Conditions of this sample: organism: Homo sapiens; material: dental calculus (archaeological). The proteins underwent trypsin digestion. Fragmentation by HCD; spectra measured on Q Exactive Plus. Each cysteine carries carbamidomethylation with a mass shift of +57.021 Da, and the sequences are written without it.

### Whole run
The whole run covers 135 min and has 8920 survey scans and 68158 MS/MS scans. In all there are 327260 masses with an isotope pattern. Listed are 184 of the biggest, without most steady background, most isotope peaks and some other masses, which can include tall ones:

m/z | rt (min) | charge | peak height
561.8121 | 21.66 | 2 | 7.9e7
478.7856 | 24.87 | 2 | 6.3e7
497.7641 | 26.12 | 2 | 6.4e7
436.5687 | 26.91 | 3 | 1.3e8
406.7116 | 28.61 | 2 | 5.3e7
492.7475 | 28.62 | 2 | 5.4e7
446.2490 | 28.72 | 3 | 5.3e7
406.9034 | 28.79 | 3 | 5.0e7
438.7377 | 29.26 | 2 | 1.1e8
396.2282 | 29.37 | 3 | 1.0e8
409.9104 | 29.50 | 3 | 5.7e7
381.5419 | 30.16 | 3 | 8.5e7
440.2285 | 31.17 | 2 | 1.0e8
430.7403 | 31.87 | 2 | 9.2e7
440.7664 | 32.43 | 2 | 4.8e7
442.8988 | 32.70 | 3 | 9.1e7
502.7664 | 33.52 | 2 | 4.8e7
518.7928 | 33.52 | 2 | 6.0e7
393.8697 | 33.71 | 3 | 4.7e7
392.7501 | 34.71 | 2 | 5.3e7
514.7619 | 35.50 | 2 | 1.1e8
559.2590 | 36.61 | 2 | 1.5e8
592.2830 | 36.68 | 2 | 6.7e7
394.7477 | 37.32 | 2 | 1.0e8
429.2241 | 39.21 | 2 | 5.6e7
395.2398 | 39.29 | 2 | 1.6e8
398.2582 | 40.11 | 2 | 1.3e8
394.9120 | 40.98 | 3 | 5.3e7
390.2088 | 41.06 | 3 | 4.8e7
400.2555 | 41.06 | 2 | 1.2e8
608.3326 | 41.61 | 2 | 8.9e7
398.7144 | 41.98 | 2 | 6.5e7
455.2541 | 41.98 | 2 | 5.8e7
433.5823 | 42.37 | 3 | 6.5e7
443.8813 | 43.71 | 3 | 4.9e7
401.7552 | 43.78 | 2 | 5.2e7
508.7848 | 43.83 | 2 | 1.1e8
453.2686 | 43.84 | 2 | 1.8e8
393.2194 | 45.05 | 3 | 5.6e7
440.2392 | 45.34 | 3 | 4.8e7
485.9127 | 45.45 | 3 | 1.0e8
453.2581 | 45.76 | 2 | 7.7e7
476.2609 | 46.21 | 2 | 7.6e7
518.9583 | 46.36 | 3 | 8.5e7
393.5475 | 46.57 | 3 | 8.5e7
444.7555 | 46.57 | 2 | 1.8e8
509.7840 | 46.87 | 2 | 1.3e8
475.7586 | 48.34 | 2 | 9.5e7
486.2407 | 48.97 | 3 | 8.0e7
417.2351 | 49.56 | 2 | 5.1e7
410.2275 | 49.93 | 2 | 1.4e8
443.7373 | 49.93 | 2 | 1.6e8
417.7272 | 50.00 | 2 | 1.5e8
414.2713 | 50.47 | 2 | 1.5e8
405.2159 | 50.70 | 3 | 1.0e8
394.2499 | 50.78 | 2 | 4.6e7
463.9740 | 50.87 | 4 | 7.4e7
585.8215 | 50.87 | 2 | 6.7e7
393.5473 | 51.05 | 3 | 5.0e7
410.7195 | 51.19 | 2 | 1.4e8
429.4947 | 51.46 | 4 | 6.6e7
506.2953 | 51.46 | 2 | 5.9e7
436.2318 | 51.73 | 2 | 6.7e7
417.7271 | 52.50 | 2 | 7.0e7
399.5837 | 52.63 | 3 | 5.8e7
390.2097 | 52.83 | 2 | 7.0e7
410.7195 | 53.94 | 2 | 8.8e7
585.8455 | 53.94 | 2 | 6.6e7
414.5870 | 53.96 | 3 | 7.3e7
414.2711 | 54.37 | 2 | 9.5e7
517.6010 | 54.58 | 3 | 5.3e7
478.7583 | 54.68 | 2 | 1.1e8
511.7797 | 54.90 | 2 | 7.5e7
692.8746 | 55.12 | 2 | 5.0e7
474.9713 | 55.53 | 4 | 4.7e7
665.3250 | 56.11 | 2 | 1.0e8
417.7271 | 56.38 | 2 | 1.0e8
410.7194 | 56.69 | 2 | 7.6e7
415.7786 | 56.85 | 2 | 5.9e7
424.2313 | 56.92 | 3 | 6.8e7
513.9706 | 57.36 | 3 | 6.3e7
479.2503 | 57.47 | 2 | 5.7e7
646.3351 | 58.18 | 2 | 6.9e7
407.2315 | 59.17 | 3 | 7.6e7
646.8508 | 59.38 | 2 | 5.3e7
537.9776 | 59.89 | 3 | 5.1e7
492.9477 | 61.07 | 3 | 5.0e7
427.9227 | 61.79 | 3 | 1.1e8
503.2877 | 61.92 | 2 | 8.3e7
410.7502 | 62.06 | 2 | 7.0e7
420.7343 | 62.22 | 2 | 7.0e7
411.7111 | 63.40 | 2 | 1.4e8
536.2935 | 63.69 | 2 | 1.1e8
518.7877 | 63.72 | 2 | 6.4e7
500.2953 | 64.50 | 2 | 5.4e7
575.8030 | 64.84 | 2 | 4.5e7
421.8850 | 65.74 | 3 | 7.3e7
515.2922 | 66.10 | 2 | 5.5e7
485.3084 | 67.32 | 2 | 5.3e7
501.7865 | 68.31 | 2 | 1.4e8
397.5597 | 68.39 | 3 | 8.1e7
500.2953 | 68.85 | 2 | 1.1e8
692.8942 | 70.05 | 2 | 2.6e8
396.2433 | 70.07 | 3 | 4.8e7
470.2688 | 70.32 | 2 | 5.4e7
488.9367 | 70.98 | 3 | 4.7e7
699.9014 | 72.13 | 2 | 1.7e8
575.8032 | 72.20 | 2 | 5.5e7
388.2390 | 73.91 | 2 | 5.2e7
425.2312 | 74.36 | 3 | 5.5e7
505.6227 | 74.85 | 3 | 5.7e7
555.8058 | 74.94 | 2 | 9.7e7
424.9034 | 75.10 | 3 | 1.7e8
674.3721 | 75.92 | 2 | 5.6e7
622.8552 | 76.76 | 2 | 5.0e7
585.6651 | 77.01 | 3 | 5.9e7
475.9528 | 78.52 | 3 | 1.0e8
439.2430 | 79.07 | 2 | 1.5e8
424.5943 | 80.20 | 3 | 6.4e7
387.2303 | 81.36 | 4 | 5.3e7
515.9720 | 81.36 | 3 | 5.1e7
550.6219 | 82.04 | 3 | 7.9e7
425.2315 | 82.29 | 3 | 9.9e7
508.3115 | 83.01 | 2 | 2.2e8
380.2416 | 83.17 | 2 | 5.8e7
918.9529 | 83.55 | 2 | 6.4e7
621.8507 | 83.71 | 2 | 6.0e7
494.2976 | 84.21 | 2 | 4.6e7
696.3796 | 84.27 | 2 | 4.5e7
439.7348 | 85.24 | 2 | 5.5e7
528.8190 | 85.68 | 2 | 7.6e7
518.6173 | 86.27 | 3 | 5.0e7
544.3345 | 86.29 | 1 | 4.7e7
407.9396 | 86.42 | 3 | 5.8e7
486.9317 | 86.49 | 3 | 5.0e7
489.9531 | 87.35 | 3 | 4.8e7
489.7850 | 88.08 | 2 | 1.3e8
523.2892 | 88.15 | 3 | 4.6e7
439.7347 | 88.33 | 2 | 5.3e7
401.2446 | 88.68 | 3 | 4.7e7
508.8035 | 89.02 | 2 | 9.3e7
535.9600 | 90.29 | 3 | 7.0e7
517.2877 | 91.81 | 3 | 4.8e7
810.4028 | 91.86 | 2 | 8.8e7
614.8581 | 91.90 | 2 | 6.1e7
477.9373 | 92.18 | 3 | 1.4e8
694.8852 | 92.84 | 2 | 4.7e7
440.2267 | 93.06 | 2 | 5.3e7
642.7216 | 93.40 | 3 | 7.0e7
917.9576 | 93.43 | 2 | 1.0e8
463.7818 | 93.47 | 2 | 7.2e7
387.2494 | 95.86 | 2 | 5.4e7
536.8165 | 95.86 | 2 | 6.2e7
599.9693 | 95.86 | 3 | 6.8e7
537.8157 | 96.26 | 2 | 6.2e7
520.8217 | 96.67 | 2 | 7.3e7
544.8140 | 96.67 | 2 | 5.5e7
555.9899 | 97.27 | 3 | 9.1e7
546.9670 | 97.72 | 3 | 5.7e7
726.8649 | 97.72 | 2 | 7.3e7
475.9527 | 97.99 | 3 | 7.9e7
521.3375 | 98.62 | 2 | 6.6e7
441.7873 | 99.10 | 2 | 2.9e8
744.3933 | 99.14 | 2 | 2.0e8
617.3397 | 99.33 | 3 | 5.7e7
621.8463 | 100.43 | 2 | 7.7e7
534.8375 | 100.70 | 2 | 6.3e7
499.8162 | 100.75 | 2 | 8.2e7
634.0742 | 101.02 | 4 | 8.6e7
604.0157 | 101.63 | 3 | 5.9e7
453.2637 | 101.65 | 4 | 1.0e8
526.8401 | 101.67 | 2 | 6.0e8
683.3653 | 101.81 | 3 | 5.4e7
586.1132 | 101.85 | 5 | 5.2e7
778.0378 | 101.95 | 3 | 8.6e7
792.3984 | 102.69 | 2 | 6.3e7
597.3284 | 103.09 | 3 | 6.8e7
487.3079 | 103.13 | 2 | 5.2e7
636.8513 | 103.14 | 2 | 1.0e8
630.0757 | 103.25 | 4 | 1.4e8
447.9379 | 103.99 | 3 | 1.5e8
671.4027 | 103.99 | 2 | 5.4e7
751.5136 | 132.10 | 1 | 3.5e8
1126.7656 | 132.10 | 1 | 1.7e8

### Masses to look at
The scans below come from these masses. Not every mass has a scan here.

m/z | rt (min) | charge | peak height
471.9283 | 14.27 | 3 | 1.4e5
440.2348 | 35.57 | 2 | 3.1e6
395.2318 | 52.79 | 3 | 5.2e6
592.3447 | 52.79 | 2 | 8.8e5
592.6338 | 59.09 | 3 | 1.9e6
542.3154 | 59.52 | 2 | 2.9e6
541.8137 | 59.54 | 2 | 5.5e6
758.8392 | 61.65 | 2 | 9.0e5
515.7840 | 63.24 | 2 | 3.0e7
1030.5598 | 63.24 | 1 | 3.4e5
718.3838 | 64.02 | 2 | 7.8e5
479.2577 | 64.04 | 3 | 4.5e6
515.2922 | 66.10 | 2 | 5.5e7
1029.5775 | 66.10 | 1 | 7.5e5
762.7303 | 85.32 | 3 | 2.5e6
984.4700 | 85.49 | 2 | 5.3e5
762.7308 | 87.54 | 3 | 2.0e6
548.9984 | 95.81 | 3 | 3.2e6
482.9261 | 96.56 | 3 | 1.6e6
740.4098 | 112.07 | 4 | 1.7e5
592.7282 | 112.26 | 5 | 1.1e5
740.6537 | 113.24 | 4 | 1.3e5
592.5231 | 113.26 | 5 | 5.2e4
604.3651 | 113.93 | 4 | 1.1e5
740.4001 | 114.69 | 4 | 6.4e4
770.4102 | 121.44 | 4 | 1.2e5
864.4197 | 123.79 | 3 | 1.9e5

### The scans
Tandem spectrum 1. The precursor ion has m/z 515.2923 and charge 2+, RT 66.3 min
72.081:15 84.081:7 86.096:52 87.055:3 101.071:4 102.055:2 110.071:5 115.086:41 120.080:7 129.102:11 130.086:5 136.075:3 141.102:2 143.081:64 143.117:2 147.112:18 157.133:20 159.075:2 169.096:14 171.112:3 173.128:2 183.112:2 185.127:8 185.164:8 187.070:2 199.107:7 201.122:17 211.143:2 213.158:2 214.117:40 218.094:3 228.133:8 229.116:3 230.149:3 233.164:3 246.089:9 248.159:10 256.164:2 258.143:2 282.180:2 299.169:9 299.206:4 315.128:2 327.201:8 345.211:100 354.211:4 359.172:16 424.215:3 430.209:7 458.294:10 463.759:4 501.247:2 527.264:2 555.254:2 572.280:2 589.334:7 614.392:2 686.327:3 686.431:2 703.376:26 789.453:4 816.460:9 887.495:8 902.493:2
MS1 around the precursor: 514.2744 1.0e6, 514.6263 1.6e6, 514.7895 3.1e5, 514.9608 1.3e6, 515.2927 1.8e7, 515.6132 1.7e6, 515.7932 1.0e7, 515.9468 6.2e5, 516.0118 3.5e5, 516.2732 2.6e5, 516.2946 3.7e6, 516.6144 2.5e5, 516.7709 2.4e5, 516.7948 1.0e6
Ion assignments:
* 84.08 = immonium K-NH3
* 86.10 = immonium L/I
* 87.06 = immonium N
* 115.09 = a2
* 129.10 = y1-H2O
* 130.09 = y1-NH3
* 143.08 = b2
* 147.11 = y1
* 157.13 = internal AL-CO
* 171.11 = internal PT-CO
* 185.13 = internal AL
* 199.11 = internal PT
* 211.14 = internal IP
* 214.12 = b3
* 218.09 = internal NM-CO
* 228.13 = internal LN
* 230.15 = y2-H2O
* 246.09 = internal NM
* 248.16 = y2
* 256.16 = internal AAL
* 299.17 = internal ALN
* 299.21 = a4
* 327.20 = b4
* 345.21 = y3
* 359.17 = internal LNM
* 424.22 = b5-NH3
* 430.21 = internal ALNM
* 458.29 = y4
* 555.25 = b6-NH3
* 572.28 = b6
* 589.33 = y5
* 703.38 = y6
* 816.46 = y7
* 887.50 = y8
Assignment: AAALNMIPTK
Confidence in the match: almost certain, 99%
Competing matches: none in contention

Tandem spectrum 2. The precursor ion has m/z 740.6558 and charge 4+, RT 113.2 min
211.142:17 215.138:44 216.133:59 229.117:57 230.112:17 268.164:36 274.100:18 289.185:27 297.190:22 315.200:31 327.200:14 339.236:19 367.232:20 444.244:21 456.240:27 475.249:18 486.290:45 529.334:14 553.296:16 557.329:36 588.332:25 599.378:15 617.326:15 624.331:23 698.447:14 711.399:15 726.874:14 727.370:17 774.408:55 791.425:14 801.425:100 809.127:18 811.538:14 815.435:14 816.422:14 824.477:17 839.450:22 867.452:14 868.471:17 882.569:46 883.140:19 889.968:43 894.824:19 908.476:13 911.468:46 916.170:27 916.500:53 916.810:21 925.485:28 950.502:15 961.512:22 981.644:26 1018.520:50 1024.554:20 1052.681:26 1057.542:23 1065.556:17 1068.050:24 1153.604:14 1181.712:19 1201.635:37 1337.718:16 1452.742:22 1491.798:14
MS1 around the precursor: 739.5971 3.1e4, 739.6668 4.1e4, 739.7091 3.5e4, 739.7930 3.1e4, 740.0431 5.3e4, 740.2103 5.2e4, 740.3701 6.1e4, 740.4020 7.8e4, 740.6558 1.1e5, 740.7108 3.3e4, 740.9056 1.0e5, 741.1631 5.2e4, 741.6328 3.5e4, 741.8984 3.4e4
Ion assignments:
* 211.14 = internal IP
* 216.13 = b2
* 229.12 = internal VE
* 268.16 = internal IPG
* 289.19 = y3
* 297.19 = b3-H2O
* 315.20 = b3
* 327.20 = internal PTK
* 367.23 = internal PGLV
* 444.24 = b4
* 456.24 = y8²⁺
* 475.25 = y5
* 529.33 = a5
* 553.30 = internal PGLVGE
* 557.33 = b5
* 588.33 = y6
* 617.33 = y17³⁺
* 711.40 = b7
* 726.87 = y13²⁺
* 727.37 = y13²⁺+i
* 774.41 = y7
* 801.43 = y23³⁺
* 824.48 = b8
* 867.45 = b17-NH3²⁺
* 889.97 = y16²⁺
* 911.47 = y8
* 925.49 = y17²⁺
* 1018.52 = y19²⁺
* 1024.55 = y9
* 1068.05 = y20²⁺
* 1201.64 = y23²⁺
* 1337.72 = y12
* 1452.74 = y13
Assignment: SKVEIPGLVGEAPTKN(deam)EALLHWIADAAK via the M+1 peak
Confidence in the match: highly likely, 90%
Competing matches: none in contention

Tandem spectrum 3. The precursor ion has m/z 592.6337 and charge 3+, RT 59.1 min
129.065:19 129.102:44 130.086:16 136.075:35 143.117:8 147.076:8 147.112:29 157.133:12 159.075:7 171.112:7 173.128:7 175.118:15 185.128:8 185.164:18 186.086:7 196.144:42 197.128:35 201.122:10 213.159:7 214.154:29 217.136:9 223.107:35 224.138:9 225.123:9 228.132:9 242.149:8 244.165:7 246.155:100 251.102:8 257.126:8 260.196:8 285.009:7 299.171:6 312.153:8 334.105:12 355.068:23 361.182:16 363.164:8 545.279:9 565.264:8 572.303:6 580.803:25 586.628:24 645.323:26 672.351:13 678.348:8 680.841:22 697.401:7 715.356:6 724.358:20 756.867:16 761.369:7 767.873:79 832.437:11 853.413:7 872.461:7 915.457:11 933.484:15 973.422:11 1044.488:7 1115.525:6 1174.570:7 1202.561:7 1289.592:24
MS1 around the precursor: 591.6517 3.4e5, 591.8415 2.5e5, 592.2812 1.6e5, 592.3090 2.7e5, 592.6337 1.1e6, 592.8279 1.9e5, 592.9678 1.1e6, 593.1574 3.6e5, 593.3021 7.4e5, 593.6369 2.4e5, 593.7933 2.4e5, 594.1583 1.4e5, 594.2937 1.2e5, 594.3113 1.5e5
Ion assignments:
* 159.08 = internal SA
* 173.13 = internal IS-CO
* 175.12 = y1
* 201.12 = internal IS
* 214.15 = a2
* 224.14 = b2-H2O
* 225.12 = b2-NH3
* 242.15 = b2
* 246.16 = y2
* 312.15 = b3-NH3
* 361.18 = y3
* 545.28 = y10²⁺
* 580.80 = y11²⁺
* 586.63 = precursor-H2O³⁺
* 645.32 = y12²⁺
* 680.84 = y13²⁺
* 715.36 = y14-H2O²⁺
* 724.36 = y14²⁺
* 756.87 = b15-H2O²⁺
* 761.37 = y7
* 767.87 = y15²⁺
Assignment: QISSAEATARATLDDAR
Confidence in the match: almost certain, 99%
Competing matches: none in contention

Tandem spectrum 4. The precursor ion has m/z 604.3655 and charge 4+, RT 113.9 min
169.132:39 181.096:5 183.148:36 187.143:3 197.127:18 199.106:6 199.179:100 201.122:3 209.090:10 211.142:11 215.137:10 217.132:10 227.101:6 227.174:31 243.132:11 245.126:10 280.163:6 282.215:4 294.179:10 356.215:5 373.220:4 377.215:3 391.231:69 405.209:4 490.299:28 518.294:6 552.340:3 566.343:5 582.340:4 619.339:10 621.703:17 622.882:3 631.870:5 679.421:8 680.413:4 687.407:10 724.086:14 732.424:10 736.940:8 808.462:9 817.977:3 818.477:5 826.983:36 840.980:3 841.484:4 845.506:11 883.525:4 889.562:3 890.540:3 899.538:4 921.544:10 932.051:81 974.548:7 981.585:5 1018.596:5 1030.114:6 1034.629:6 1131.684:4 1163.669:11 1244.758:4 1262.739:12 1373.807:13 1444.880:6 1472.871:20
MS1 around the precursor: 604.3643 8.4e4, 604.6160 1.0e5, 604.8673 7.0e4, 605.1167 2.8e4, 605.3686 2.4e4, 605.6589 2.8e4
Ion assignments:
* 169.13 = internal PV-CO
* 183.15 = internal PI-CO
* 197.13 = internal PV
* 199.11 = internal EP-CO
* 199.18 = a2
* 201.12 = internal SI
* 209.09 = internal EP-H2O
* 211.14 = internal PI
* 215.14 = internal IE-CO
* 217.13 = internal PF-CO
* 227.10 = internal EP
* 227.17 = b2
* 243.13 = internal IE
* 245.13 = internal PF
* 294.18 = y2
* 356.22 = b3
* 373.22 = y3-H2O
* 391.23 = y3
* 490.30 = y4
* 552.34 = b5
* 619.34 = y5
* 621.70 = y16³⁺
* 679.42 = internal PRKPSI
* 732.42 = y6
* 817.98 = y14-H2O²⁺
* 818.48 = y14-NH3²⁺
* 826.98 = y14²⁺
* 845.51 = y7
* 883.53 = y15²⁺
* 932.05 = y16²⁺
* 974.55 = y8
* 981.59 = y17²⁺
* 1030.11 = y18²⁺
Assignment: LIEPVPIPRKPSIELLEVPFK
Confidence in the match: almost certain, 99%
Competing matches: none in contention

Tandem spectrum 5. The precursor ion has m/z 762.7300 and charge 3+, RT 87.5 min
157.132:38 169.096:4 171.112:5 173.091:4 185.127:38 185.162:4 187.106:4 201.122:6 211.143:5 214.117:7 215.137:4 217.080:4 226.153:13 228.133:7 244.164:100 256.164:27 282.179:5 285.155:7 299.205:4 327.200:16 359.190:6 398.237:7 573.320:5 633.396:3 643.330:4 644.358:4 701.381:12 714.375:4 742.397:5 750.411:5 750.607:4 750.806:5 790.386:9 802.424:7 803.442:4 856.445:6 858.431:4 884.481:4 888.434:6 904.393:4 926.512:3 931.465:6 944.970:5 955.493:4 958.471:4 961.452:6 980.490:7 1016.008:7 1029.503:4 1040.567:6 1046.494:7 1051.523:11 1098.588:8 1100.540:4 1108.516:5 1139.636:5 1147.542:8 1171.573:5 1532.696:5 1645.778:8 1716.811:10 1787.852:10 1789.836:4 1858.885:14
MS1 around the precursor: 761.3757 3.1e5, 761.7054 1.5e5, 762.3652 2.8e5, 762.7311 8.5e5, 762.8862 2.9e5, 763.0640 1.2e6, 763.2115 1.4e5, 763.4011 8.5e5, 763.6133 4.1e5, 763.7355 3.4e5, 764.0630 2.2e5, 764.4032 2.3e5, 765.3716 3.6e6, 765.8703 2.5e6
Ion assignments:
* 157.13 = a2
* 173.09 = internal AT
* 185.13 = b2
* 201.12 = internal VT
* 214.12 = internal VN
* 215.14 = internal TI
* 217.08 = internal TD
* 226.15 = y2-H2O
* 244.16 = y2
* 256.16 = b3
* 299.21 = a4
* 327.20 = b4
* 359.19 = y3
* 398.24 = b5
* 573.32 = y5
* 644.36 = y6
* 701.38 = y7
* 802.42 = y8
* 888.43 = y16²⁺
* 926.51 = b9
* 931.47 = y9
* 944.97 = y17²⁺
* 955.49 = b19-H2O²⁺
* 980.49 = y18²⁺
* 1016.01 = y19²⁺
* 1040.57 = b10
* 1046.49 = y10
* 1051.52 = y20²⁺
* 1139.64 = b11
* 1147.54 = y11
Assignment: ALAAALCRVNVTDETGATIDPK
Confidence in the match: almost certain, 99%
Competing matches: none in contention

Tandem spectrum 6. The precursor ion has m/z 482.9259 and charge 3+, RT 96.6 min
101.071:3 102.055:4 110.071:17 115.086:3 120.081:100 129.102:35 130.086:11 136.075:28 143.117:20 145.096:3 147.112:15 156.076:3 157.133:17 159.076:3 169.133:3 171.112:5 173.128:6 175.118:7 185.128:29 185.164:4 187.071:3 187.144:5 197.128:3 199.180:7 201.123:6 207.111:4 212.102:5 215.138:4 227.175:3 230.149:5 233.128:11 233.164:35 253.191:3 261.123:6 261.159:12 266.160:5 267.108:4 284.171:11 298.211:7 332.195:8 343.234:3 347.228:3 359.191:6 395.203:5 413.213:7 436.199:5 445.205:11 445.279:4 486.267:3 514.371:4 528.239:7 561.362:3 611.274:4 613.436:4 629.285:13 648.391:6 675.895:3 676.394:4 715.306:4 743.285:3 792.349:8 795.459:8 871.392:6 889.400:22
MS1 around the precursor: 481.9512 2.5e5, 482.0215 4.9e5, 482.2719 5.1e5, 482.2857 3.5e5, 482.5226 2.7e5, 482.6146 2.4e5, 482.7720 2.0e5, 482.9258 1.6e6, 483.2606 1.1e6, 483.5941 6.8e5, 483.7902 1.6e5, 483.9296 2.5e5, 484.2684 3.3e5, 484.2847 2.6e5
Ion assignments:
* 110.07 = immonium H
* 120.08 = immonium F
* 129.10 = y1-H2O
* 130.09 = y1-NH3
* 136.08 = immonium Y
* 147.11 = y1
* 157.13 = internal LA-CO
* 185.13 = internal LA
* 199.18 = internal LL-CO
* 207.11 = y3²⁺
* 227.18 = internal LL
* 233.13 = internal PY-CO
* 233.16 = a2
* 261.12 = internal PY
* 261.16 = b2
* 266.16 = y2-H2O
* 267.11 = internal Q(deam)H
* 284.17 = y2
* 298.21 = internal LAL
* 332.20 = b3
* 395.20 = y3-H2O
* 413.21 = y3
* 436.20 = y7-H2O²⁺
* 445.21 = y7²⁺
* 445.28 = b4
* 528.24 = y4
* 611.27 = y5-H2O
* 629.29 = y5
* 792.35 = y6
* 871.39 = y7-H2O
* 889.40 = y7
Assignment: FLALLPYTDQ(deam)HK
Confidence in the match: almost certain, 99%
Competing matches: none in contention

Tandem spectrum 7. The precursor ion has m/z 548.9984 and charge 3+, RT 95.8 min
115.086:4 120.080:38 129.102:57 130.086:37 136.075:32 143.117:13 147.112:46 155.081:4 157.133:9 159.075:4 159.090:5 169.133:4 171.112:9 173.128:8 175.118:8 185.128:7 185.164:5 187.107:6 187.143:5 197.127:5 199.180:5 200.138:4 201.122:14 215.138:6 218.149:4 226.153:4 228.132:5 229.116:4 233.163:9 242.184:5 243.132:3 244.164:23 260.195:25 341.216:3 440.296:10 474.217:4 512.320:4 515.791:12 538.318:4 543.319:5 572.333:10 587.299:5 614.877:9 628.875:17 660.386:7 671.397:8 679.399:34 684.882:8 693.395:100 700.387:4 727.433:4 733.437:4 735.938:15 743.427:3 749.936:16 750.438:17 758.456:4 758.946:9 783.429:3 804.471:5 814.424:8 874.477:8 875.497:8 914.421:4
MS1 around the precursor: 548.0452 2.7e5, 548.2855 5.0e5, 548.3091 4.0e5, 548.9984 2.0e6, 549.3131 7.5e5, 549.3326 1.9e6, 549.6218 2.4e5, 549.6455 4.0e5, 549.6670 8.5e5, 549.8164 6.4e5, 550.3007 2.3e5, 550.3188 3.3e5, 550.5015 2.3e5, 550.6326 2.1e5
Ion assignments:
* 120.08 = b2-NH3²⁺
* 129.10 = y1-H2O
* 130.09 = y1-NH3
* 136.08 = immonium Y
* 143.12 = internal VA-CO
* 147.11 = y1
* 157.13 = internal AL-CO
* 171.11 = internal VA
* 185.13 = internal AL
* 215.14 = internal IE-CO
* 242.18 = y2-H2O
* 243.13 = internal IE
* 260.20 = y2
* 440.30 = b4
* 512.32 = internal RLIE
* 515.79 = b9²⁺
* 543.32 = precursor-NH3³⁺
* 572.33 = b10²⁺
* 628.88 = b11²⁺
* 660.39 = b6
* 684.88 = b12-NH3²⁺
* 693.40 = b12²⁺
* 735.94 = y13-H2O²⁺
* 749.94 = b13²⁺
* 750.44 = b13²⁺+i
* 874.48 = b8
Assignment: RVALYGVDRLIELK
Confidence in the match: almost certain, 99%
Competing matches: none in contention

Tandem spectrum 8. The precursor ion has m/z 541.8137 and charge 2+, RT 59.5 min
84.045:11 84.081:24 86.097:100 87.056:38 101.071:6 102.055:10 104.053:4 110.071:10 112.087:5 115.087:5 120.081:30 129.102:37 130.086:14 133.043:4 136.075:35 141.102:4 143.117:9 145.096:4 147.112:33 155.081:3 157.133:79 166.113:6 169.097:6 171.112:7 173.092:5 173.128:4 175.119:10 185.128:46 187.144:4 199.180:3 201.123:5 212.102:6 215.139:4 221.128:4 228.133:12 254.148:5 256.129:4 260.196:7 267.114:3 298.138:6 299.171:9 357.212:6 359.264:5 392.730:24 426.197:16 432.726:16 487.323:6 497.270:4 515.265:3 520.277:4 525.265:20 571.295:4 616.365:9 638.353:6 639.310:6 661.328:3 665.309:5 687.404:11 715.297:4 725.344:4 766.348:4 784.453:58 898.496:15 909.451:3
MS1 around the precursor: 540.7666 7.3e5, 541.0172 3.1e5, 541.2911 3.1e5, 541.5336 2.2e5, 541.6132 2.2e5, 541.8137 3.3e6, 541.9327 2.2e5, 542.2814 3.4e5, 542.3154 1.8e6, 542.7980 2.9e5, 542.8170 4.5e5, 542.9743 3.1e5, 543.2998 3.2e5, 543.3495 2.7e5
Ion assignments:
* 84.05 = immonium E-H2O
* 84.08 = immonium K-NH3
* 86.10 = immonium L/I
* 87.06 = immonium N
* 101.07 = immonium Q
* 102.06 = immonium E
* 129.10 = y1-H2O
* 130.09 = y1-NH3
* 141.10 = internal PA-CO
* 147.11 = y1
* 157.13 = a2
* 169.10 = internal PA
* 185.13 = b2
* 212.10 = internal NP
* 228.13 = internal LN
* 260.20 = y2
* 298.14 = internal PAE
* 299.17 = b3
* 359.26 = y3
* 392.73 = y7²⁺
* 426.20 = internal PAEQ
* 487.32 = y4
* 525.27 = internal PAEQV
* 616.37 = y5
* 638.35 = internal PAEQVI
* 687.40 = y6
* 784.45 = y7
* 898.50 = y8
Assignment: ALNPAEQVIK
Confidence in the match: almost certain, 99%
Competing matches: none in contention

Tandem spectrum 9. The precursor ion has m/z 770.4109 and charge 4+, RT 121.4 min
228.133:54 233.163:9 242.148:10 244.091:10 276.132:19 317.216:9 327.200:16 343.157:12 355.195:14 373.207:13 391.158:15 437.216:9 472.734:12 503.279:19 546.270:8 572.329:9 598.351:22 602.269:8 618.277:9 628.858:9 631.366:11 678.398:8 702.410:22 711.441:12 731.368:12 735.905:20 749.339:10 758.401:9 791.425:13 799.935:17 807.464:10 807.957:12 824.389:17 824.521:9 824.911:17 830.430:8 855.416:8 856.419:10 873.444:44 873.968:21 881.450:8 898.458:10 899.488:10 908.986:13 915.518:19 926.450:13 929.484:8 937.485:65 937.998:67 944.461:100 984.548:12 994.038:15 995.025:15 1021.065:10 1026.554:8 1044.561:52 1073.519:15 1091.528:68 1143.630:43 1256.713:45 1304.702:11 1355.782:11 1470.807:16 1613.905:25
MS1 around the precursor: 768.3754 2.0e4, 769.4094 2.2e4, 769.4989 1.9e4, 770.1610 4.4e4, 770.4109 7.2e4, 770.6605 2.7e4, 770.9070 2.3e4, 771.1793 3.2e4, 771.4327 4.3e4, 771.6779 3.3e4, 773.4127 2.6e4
Ion assignments:
* 242.15 = b3
* 244.09 = internal QD
* 276.13 = internal FQ
* 317.22 = y3
* 343.16 = internal QDV
* 391.16 = internal FQD
* 437.22 = b9²⁺
* 472.73 = b10²⁺
* 503.28 = y5
* 546.27 = b11²⁺
* 628.86 = y12²⁺
* 678.40 = y13²⁺
* 702.41 = y7
* 731.37 = b15-H2O²⁺
* 735.91 = y14²⁺
* 758.40 = b8
* 791.43 = y15-NH3²⁺
* 799.94 = y15²⁺
* 855.42 = b9-H2O
* 856.42 = b9-H2O+i
* 908.99 = y17²⁺
* 915.52 = y9
* 926.45 = b10-H2O
* 944.46 = b10
* 994.04 = y19²⁺
* 1026.55 = y10-H2O
* 1044.56 = y10
* 1073.52 = b11-H2O
* 1091.53 = b11
* 1143.63 = y11
* 1256.71 = y12
* 1355.78 = y13
* 1470.81 = y14
Assignment: AGLTKTDADAFLGAFQDVLVENVAKGEAVK via the M+1 peak
Confidence in the match: almost certain, 99%
Competing matches: none in contention

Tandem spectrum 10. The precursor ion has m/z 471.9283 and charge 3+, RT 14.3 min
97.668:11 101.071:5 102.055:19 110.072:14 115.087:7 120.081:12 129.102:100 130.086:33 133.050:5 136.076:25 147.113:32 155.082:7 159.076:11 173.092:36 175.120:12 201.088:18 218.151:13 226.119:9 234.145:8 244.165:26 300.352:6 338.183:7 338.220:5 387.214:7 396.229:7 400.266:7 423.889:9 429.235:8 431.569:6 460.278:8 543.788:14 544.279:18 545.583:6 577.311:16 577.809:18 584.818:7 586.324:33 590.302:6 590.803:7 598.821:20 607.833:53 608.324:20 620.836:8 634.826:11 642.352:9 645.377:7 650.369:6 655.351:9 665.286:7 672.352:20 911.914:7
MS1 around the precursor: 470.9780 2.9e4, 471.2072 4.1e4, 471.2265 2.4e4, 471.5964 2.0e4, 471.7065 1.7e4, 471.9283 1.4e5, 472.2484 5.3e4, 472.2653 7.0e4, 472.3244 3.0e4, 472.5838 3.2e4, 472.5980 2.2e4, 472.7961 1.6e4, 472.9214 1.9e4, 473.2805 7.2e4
Ion assignments: none
Assignment: none found

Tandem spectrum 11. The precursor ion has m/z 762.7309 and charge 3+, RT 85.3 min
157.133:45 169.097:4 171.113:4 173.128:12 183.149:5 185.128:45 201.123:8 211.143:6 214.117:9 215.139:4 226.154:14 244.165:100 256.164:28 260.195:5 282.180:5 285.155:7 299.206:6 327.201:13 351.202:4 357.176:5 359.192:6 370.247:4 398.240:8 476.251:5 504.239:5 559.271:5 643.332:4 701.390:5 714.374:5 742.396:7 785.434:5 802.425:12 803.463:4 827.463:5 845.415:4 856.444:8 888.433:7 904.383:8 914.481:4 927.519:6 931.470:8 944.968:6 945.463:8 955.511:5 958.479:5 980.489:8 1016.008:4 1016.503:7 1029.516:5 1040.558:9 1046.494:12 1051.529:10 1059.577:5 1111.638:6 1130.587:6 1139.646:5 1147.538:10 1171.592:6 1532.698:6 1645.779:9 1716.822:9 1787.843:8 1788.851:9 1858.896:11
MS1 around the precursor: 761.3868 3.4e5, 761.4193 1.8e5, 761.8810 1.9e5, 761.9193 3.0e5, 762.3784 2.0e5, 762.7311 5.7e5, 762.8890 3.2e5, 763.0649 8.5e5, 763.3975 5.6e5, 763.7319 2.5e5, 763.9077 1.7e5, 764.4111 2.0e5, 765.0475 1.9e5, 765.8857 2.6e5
Same precursor as scan 5, but 2 min earlier. Shared peaks include that scan's y9, y10, y11, y16²⁺, y17²⁺, y18²⁺, y19²⁺ and y20²⁺.
Ion assignments:
* 157.13 = a2
* 173.13 = internal VT-CO
* 185.13 = b2
* 201.12 = internal VT
* 214.12 = internal VN
* 215.14 = internal TI
* 226.15 = y2-H2O
* 244.17 = y2
* 256.16 = b3
* 299.21 = a4
* 327.20 = b4
* 359.19 = y3
* 398.24 = b5
* 701.39 = y7
* 802.43 = y8
* 827.46 = b8
* 888.43 = y16²⁺
* 931.47 = y9
* 944.97 = y17²⁺
* 945.46 = y17²⁺+i
* 980.49 = y18²⁺
* 1016.01 = y19²⁺
* 1016.50 = y19²⁺+i
* 1040.56 = b10
* 1046.49 = y10
* 1051.53 = y20²⁺
* 1111.64 = a11
* 1139.65 = b11
* 1147.54 = y11
Assignment: ALAAALCRVNVTDETGATIDPK
Confidence in the match: almost certain, 99%
Competing matches: none in contention

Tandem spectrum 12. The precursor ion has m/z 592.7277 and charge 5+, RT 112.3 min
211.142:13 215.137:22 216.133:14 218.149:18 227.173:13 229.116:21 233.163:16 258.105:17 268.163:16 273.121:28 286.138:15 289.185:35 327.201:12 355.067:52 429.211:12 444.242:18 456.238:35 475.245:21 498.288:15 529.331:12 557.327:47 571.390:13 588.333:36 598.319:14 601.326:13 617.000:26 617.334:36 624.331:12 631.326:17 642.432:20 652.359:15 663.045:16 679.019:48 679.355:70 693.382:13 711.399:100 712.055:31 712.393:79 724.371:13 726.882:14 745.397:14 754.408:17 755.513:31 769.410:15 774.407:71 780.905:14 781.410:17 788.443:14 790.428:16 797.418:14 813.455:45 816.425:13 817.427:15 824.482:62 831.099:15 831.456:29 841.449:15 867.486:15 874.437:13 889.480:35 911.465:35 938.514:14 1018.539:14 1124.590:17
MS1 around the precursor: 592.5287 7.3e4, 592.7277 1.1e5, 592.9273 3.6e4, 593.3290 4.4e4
Ion assignments:
* 211.14 = internal IP
* 216.13 = b2
* 218.15 = y2
* 227.17 = internal LL
* 229.12 = internal VE
* 258.11 = internal GEA
* 268.16 = internal IPG
* 286.14 = internal VGE
* 289.19 = y3
* 327.20 = internal PTK
* 444.24 = b4
* 456.24 = y8²⁺
* 475.25 = y5
* 529.33 = a5
* 557.33 = b5
* 588.33 = y6
* 617.00 = y17³⁺
* 617.33 = y17³⁺+i
* 679.02 = y19³⁺
* 679.36 = y19³⁺+i
* 693.38 = b7-H2O
* 711.40 = b7
* 774.41 = y7
* 790.43 = y14²⁺
* 824.48 = b8
* 889.48 = y16²⁺
* 911.47 = y8
Assignment: SKVEIPGLVGEAPTKNEALLHWIADAAK via the M+2 peak
Confidence in the match: almost certain, 98%
Competing matches: none in contention

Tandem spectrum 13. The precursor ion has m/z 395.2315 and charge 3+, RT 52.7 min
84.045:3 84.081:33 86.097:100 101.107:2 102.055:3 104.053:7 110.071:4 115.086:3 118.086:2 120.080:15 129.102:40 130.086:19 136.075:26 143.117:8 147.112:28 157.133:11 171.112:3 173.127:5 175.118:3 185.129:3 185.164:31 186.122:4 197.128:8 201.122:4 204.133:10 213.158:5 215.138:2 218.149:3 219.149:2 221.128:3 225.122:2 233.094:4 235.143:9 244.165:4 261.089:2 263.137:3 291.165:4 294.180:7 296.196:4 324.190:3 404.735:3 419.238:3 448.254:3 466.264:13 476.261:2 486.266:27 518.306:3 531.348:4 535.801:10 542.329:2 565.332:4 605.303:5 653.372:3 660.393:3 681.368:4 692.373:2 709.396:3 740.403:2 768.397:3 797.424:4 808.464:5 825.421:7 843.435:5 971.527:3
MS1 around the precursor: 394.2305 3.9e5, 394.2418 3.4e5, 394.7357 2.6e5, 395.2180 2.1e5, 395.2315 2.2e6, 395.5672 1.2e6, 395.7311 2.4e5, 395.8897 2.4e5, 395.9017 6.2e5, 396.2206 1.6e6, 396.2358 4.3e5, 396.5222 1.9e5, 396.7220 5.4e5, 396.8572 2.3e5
Ion assignments:
* 84.08 = immonium K-NH3
* 86.10 = immonium L/I
* 101.11 = immonium K
* 129.10 = y1-H2O
* 130.09 = y1-NH3
* 136.08 = immonium Y
* 147.11 = y1
* 185.16 = a2
* 186.12 = y2-H2O
* 204.13 = y2
* 213.16 = b2
* 235.14 = internal VY-CO
* 263.14 = internal VY
* 291.17 = y3
* 404.74 = y7²⁺
* 419.24 = internal YVR
* 486.27 = y8²⁺
* 518.31 = internal VYVR
* 535.80 = y9²⁺
* 692.37 = y6-NH3
* 709.40 = y6
* 808.46 = y7
* 971.53 = y8
Assignment: LVYVRVYSGK
Confidence in the match: almost certain, 99%
Competing matches: none in contention

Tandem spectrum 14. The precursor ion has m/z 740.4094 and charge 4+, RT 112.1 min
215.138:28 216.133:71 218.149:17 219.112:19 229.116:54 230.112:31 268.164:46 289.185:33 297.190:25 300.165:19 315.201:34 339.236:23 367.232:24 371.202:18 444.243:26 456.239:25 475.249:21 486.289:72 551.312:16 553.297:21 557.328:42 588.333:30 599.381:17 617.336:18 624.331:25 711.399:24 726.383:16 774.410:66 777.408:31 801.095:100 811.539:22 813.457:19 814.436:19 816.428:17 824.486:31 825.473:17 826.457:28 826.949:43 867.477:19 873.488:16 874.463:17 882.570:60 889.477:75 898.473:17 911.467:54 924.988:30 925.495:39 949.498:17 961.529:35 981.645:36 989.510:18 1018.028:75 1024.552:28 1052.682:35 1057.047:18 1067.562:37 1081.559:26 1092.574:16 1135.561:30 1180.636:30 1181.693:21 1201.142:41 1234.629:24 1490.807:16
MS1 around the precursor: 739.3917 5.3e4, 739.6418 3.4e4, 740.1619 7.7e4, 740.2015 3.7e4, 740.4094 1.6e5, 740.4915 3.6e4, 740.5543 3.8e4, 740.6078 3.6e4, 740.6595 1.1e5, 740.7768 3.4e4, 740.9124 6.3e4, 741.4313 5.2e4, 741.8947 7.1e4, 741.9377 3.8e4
Ion assignments:
* 216.13 = b2
* 218.15 = y2
* 229.12 = internal VE
* 268.16 = internal IPG
* 289.19 = y3
* 297.19 = b3-H2O
* 315.20 = b3
* 367.23 = internal PGLV
* 444.24 = b4
* 456.24 = y8²⁺
* 475.25 = y5
* 553.30 = internal PGLVGE
* 557.33 = b5
* 588.33 = y6
* 711.40 = b7
* 726.38 = y13²⁺
* 774.41 = y7
* 801.10 = y23³⁺
* 824.49 = b8
* 889.48 = y16²⁺
* 911.47 = y8
* 924.99 = y17²⁺
* 925.50 = y17²⁺+i
* 989.51 = y18²⁺
* 1018.03 = y19²⁺
* 1024.55 = y9
* 1067.56 = y20²⁺
* 1201.14 = y23²⁺
Assignment: SKVEIPGLVGEAPTKNEALLHWIADAAK via the M+1 peak
Confidence in the match: almost certain, 99%
Competing matches: none in contention

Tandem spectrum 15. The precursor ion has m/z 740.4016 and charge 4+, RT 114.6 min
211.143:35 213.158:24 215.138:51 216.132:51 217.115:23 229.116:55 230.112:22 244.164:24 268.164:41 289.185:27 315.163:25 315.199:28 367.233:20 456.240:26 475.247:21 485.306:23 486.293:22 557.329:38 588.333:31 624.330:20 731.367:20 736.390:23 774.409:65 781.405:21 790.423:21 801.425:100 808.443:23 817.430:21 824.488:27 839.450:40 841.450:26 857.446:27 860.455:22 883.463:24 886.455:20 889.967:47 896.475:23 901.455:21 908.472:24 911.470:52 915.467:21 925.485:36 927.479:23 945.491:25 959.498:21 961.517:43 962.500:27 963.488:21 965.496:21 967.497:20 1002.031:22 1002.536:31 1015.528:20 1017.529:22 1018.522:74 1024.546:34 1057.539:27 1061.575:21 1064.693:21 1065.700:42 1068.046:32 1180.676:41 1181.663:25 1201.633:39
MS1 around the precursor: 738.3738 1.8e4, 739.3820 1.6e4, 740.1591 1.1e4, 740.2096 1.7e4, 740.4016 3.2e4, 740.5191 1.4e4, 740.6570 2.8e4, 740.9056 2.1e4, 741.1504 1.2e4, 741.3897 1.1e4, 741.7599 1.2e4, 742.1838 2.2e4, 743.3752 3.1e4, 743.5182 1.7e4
Ion assignments:
* 211.14 = internal IP
* 213.16 = internal LV
* 216.13 = b2
* 229.12 = internal VE
* 268.16 = internal IPG
* 289.19 = y3
* 315.20 = b3
* 367.23 = internal PGLV
* 456.24 = y8²⁺
* 475.25 = y5
* 557.33 = b5
* 588.33 = y6
* 774.41 = y7
* 801.43 = y23³⁺
* 824.49 = b8
* 841.45 = y15²⁺
* 889.97 = y16²⁺
* 911.47 = y8
* 925.49 = y17²⁺
* 959.50 = b19-NH3²⁺
* 1018.52 = y19²⁺
* 1024.55 = y9
* 1068.05 = y20²⁺
* 1180.68 = b12
* 1201.63 = y23²⁺
Assignment: SKVEIPGLVGEAPTKN(deam)EALLHWIADAAK
Confidence in the match: highly likely, 90%
Competing matches: none in contention

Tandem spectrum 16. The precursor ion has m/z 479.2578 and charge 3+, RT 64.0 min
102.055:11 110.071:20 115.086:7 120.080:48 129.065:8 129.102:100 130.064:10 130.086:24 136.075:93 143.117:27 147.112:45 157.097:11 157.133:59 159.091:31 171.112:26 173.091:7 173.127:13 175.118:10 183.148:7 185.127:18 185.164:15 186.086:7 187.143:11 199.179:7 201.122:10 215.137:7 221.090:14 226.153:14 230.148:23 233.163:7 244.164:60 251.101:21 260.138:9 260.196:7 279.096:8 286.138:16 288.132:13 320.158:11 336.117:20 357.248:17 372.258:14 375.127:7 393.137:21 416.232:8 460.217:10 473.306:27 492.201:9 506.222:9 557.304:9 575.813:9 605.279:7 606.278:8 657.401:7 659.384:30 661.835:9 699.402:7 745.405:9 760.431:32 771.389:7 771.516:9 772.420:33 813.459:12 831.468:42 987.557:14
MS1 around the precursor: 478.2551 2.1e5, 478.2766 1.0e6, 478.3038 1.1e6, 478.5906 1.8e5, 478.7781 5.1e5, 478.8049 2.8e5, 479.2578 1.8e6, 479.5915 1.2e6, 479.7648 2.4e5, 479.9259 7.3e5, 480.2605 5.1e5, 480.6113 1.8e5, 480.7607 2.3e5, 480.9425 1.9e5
Ion assignments:
* 129.10 = y1-H2O
* 130.09 = y1-NH3
* 136.08 = immonium Y
* 143.12 = a2
* 147.11 = y1
* 157.10 = internal GV
* 159.09 = immonium W
* 171.11 = b2
* 173.09 = internal AT
* 221.09 = internal YG
* 226.15 = y2-H2O
* 230.15 = internal TK
* 244.16 = y2
* 251.10 = internal DY-CO
* 260.14 = internal TW-CO
* 279.10 = internal DY
* 286.14 = b3
* 288.13 = internal TW
* 320.16 = internal YGV
* 336.12 = internal GDY
* 372.26 = y3
* 393.14 = internal GDYG
* 460.22 = internal ATWT
* 473.31 = y4
* 506.22 = b5
* 575.81 = y10²⁺
* 659.38 = y5
* 661.84 = y12²⁺
* 760.43 = y6
* 813.46 = y7-H2O
* 831.47 = y7
* 987.56 = y9
Assignment: LGDYGVATWTKPK
Confidence in the match: almost certain, 99%
Competing matches: none in contention

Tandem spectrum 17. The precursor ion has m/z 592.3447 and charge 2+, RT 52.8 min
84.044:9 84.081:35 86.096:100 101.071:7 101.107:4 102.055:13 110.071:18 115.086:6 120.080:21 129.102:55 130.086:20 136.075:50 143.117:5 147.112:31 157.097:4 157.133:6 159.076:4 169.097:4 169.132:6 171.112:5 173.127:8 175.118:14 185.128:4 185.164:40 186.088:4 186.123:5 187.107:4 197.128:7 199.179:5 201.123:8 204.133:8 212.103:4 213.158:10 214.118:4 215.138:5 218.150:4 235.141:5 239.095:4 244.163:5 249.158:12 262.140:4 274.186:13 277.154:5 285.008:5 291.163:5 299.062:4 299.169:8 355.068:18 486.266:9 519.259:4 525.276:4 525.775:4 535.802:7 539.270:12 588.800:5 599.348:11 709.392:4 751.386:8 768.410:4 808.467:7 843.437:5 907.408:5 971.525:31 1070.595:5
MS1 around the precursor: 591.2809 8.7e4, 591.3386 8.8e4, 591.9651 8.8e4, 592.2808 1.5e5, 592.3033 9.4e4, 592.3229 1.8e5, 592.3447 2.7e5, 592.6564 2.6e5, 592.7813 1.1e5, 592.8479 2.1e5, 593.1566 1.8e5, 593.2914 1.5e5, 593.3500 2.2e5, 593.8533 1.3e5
Same neutral mass as scan 13, at another charge and at about the same time. Recurring here: scan 13's y1, y2, y3, y6, y7, y8, y8²⁺ and y9²⁺.
Ion assignments:
* 84.08 = immonium K-NH3
* 86.10 = immonium L/I
* 101.11 = immonium K
* 129.10 = y1-H2O
* 130.09 = y1-NH3
* 136.08 = immonium Y
* 147.11 = y1
* 185.16 = a2
* 186.12 = y2-H2O
* 187.11 = y2-NH3
* 204.13 = y2
* 213.16 = b2
* 277.15 = y5²⁺
* 291.16 = y3
* 486.27 = y8²⁺
* 535.80 = y9²⁺
* 709.39 = y6
* 808.47 = y7
* 971.53 = y8
* 1070.60 = y9
Assignment: LVYVRVYSGK
Confidence in the match: almost certain, 99%
Competing matches: none in contention

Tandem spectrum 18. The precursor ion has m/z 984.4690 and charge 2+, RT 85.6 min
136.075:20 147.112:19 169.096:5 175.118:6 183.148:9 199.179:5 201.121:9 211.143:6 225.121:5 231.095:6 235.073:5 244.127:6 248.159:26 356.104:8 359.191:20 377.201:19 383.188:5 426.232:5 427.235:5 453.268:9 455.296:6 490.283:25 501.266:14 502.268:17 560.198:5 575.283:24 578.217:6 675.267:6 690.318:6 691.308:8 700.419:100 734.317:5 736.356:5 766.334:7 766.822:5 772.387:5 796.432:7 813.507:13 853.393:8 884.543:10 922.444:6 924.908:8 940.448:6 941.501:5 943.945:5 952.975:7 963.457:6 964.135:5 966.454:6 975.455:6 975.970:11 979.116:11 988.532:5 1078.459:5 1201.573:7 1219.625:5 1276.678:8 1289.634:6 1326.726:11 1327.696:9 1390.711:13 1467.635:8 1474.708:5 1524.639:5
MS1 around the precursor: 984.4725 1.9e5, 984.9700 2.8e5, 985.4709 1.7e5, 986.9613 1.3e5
Ion assignments:
* 147.11 = y1
* 183.15 = internal LP-CO
* 201.12 = b2
* 211.14 = internal LP
* 231.10 = internal ET
* 235.07 = internal SM(ox)
* 248.16 = y2
* 359.19 = y3-H2O
* 377.20 = y3
* 453.27 = internal PIIE
* 490.28 = y4
* 560.20 = b5-H2O
* 578.22 = b5
* 700.42 = y6
* 813.51 = y7
* 884.54 = y8
* 975.46 = precursor-H2O²⁺
* 1276.68 = y12
* 1326.73 = y14-CH4SO
* 1390.71 = y14
Assignment: LSDDM(ox)GGGSM(ox)TALPIIETK
Confidence in the match: almost certain, 99%
Competing matches: none in contention

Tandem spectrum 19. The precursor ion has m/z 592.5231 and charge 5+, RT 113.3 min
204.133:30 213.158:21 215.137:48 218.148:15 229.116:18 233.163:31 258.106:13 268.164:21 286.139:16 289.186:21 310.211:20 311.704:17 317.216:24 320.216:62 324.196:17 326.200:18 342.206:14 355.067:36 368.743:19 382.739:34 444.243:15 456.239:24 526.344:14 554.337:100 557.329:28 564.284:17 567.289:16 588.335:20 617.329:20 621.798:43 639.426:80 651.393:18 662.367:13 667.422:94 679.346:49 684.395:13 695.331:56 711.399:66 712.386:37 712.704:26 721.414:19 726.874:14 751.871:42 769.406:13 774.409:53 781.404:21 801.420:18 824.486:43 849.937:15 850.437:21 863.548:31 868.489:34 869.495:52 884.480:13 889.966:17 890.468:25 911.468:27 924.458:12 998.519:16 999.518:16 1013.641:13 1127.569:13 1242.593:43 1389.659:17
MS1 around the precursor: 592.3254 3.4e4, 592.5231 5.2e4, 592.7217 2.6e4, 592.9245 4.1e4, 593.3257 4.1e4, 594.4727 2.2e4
The same neutral mass as scan 15, in a different charge state. Shared peaks include that scan's b8, y3, y6, y7, y8, y8²⁺, y16²⁺ and y23³⁺.
Ion assignments:
* 218.15 = y2
* 258.11 = internal GEA
* 268.16 = internal IPG
* 286.14 = internal VGE
* 289.19 = y3
* 444.24 = b4
* 456.24 = y8²⁺
* 557.33 = b5
* 588.34 = y6
* 617.33 = y17³⁺
* 679.35 = y19³⁺
* 711.40 = b7
* 726.87 = y13²⁺
* 774.41 = y7
* 801.42 = y23³⁺
* 824.49 = b8
* 889.97 = y16²⁺
* 890.47 = y16²⁺+i
* 911.47 = y8
Assignment: SKVEIPGLVGEAPTKN(deam)EALLHWIADAAK
Confidence in the match: highly likely, 85%
Competing matches: none in contention

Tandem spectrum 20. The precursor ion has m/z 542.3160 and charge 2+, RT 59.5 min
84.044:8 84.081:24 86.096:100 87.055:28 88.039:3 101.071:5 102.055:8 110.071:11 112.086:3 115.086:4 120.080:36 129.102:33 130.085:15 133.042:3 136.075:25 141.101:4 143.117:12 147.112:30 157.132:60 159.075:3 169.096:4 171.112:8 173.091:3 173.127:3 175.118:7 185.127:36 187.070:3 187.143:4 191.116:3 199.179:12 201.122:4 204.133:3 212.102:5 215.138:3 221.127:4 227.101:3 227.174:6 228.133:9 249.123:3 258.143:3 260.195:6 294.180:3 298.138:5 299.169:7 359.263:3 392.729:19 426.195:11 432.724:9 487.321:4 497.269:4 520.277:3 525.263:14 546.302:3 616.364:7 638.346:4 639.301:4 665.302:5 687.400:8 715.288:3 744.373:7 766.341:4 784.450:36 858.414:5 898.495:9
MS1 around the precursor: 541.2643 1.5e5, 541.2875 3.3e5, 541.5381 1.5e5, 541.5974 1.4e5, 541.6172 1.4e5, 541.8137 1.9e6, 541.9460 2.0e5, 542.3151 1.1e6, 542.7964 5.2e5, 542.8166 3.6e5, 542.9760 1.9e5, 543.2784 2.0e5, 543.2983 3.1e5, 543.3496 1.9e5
Ion assignments:
* 84.04 = immonium E-H2O
* 84.08 = immonium K-NH3
* 86.10 = immonium L/I
* 87.06 = immonium N
* 101.07 = immonium Q
* 102.06 = immonium E
* 129.10 = y1-H2O
* 130.09 = y1-NH3
* 141.10 = internal PA-CO
* 147.11 = y1
* 157.13 = a2
* 169.10 = internal PA
* 185.13 = b2
* 212.10 = internal NP
* 228.13 = internal LN
* 260.20 = y2
* 298.14 = internal PAE
* 299.17 = b3
* 359.26 = y3
* 392.73 = y7²⁺
* 426.20 = internal PAEQ
* 487.32 = y4
* 525.26 = internal PAEQV
* 616.36 = y5
* 638.35 = internal PAEQVI
* 687.40 = y6
* 784.45 = y7
* 898.50 = y8
Assignment: ALNPAEQVIK via the M+1 peak
Confidence in the match: almost certain, 99%
Competing matches: none in contention

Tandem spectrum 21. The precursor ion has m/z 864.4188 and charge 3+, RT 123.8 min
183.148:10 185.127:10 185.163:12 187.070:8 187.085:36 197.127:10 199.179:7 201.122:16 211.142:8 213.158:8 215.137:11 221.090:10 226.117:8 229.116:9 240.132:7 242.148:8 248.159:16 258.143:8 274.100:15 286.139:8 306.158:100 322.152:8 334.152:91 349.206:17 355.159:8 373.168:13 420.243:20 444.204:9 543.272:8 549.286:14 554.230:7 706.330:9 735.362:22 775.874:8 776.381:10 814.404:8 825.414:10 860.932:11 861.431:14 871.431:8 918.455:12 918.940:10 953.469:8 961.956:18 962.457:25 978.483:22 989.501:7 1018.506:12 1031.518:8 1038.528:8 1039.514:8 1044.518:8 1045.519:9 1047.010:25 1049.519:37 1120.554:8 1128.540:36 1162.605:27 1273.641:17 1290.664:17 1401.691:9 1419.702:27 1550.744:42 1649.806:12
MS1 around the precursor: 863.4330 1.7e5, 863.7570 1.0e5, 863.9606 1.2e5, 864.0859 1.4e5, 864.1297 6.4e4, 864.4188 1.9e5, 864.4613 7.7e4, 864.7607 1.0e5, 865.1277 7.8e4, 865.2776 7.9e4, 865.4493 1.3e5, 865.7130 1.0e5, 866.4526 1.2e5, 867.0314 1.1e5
Ion assignments:
* 185.13 = internal LA
* 187.07 = internal DA
* 201.12 = internal LS
* 221.09 = internal YG
* 240.13 = internal GLS-H2O
* 242.15 = internal QL
* 248.16 = y2
* 258.14 = internal GLS
* 274.10 = internal SDA
* 286.14 = internal DAV
* 306.16 = a2
* 334.15 = b2
* 349.21 = y3
* 373.17 = internal GLSD
* 420.24 = y4
* 549.29 = y5
* 735.36 = y6
* 775.87 = y13²⁺
* 776.38 = y13²⁺+i
* 825.41 = y14²⁺
* 860.93 = y15²⁺
* 861.43 = y15²⁺+i
* 961.96 = y17²⁺
* 962.46 = y17²⁺+i
* 978.48 = y8
* 1018.51 = y18²⁺
* 1031.52 = y9-H2O
* 1047.01 = y19²⁺
* 1049.52 = y9
* 1128.54 = y20²⁺
* 1162.61 = y10
* 1273.64 = y11-NH3
* 1290.66 = y11
* 1401.69 = y12-H2O
* 1419.70 = y12
* 1550.74 = y13
* 1649.81 = y14
Assignment: FWYGLSDAVMEQLADKWEATTK via the M+2 peak
Confidence in the match: almost certain, 99%
Competing matches: none in contention

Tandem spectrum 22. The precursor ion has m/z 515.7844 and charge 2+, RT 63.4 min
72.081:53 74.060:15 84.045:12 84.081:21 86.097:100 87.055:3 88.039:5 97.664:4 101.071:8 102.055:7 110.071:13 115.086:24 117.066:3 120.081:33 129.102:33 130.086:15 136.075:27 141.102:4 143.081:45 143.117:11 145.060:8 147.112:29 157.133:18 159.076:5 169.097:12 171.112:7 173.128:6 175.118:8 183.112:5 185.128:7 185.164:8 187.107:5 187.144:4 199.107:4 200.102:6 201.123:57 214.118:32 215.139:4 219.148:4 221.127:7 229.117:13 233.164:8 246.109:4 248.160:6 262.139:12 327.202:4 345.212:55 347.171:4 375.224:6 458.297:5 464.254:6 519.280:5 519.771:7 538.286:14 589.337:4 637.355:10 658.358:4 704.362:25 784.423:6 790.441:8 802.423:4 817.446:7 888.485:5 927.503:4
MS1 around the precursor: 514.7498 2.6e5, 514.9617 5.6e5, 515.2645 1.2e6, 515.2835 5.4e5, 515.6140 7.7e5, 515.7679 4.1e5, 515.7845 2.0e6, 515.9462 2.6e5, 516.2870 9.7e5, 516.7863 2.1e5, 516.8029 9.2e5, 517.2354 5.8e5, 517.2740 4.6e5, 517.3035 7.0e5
Relative to scan 1, this peptide measures about 0.98 Da heavier. The peaks in common include that scan's b2, b3, b4, y1, y2, y3, y4 and y5. Shifted by that mass: scan 1's y6 to 704.36, y7 to 817.45, y8 to 888.49.
Ion assignments:
* 74.06 = immonium T
* 84.08 = immonium K-NH3
* 86.10 = immonium L/I
* 115.09 = a2
* 129.10 = y1-H2O
* 130.09 = y1-NH3
* 143.08 = b2
* 147.11 = y1
* 214.12 = b3
* 248.16 = y2
* 327.20 = b4
* 345.21 = y3
* 458.30 = y4
* 589.34 = y5
* 704.36 = y6
* 817.45 = y7
* 888.49 = y8
Assignment: AAALN(deam)MIPTK
Confidence in the match: almost certain, 99%
Competing matches: none in contention

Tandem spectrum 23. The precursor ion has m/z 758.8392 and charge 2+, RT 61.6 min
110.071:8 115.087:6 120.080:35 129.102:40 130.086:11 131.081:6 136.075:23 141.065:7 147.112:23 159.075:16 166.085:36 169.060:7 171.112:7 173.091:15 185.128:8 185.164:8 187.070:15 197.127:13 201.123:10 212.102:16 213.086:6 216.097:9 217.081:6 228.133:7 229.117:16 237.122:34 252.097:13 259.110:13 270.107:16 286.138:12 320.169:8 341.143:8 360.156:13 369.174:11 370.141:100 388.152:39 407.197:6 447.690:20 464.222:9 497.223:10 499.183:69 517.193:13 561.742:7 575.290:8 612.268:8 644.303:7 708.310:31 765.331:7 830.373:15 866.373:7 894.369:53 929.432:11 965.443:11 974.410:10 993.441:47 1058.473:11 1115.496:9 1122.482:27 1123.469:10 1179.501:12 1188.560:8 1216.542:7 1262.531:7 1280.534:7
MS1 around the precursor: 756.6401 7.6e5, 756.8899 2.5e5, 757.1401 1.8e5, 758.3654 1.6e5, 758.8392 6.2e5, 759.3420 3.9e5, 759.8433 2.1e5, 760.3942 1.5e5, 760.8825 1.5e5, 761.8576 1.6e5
Ion assignments:
* 120.08 = immonium F
* 136.08 = immonium Y
* 166.09 = y1
* 237.12 = y2
* 286.14 = internal GEV
* 320.17 = b2
* 407.20 = b3
* 447.69 = b8²⁺
* 464.22 = b4
* 497.22 = b9²⁺
* 561.74 = b10²⁺
* 708.31 = b6
* 765.33 = b7
* 830.37 = b8-CH4SO
* 866.37 = a8
* 894.37 = b8
* 965.44 = a9
* 993.44 = b9
* 1122.48 = b10
* 1179.50 = b11
* 1262.53 = b12-H2O
Assignment: RYSGPM(ox)GEVEGTAF
Confidence in the match: highly likely, 85%
Competing matches: RYSGP(ox)MGEVEGTAF (less likely, 10%)
Same sequence; the site is what is uncertain.

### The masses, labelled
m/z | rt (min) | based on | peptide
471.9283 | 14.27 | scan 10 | no label
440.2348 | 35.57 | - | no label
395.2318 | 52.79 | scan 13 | LVYVRVYSGK
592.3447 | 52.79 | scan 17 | LVYVRVYSGK
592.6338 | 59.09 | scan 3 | QISSAEATARATLDDAR
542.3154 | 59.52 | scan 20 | ALNPAEQVIK via the M+1 peak
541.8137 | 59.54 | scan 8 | ALNPAEQVIK
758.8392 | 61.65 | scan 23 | RYSGPM(ox)GEVEGTAF (site uncertain)
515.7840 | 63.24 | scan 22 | AAALN(deam)MIPTK
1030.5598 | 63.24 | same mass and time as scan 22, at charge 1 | AAALN(deam)MIPTK
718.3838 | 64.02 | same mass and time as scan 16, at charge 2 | LGDYGVATWTKPK
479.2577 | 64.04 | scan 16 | LGDYGVATWTKPK
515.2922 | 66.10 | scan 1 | AAALNMIPTK
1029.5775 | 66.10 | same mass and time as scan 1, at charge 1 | AAALNMIPTK
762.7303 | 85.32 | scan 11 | ALAAALCRVNVTDETGATIDPK
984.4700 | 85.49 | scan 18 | LSDDM(ox)GGGSM(ox)TALPIIETK
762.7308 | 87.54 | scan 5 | ALAAALCRVNVTDETGATIDPK
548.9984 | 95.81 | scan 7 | RVALYGVDRLIELK
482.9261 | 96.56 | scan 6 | FLALLPYTDQ(deam)HK
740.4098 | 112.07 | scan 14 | SKVEIPGLVGEAPTKNEALLHWIADAAK via the M+1 peak
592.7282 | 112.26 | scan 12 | SKVEIPGLVGEAPTKNEALLHWIADAAK via the M+2 peak
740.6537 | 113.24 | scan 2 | SKVEIPGLVGEAPTKN(deam)EALLHWIADAAK via the M+1 peak
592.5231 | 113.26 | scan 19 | SKVEIPGLVGEAPTKN(deam)EALLHWIADAAK
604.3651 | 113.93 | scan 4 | LIEPVPIPRKPSIELLEVPFK
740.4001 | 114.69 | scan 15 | SKVEIPGLVGEAPTKN(deam)EALLHWIADAAK
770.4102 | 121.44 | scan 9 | AGLTKTDADAFLGAFQDVLVENVAKGEAVK via the M+1 peak
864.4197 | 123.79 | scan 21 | FWYGLSDAVMEQLADKWEATTK via the M+2 peak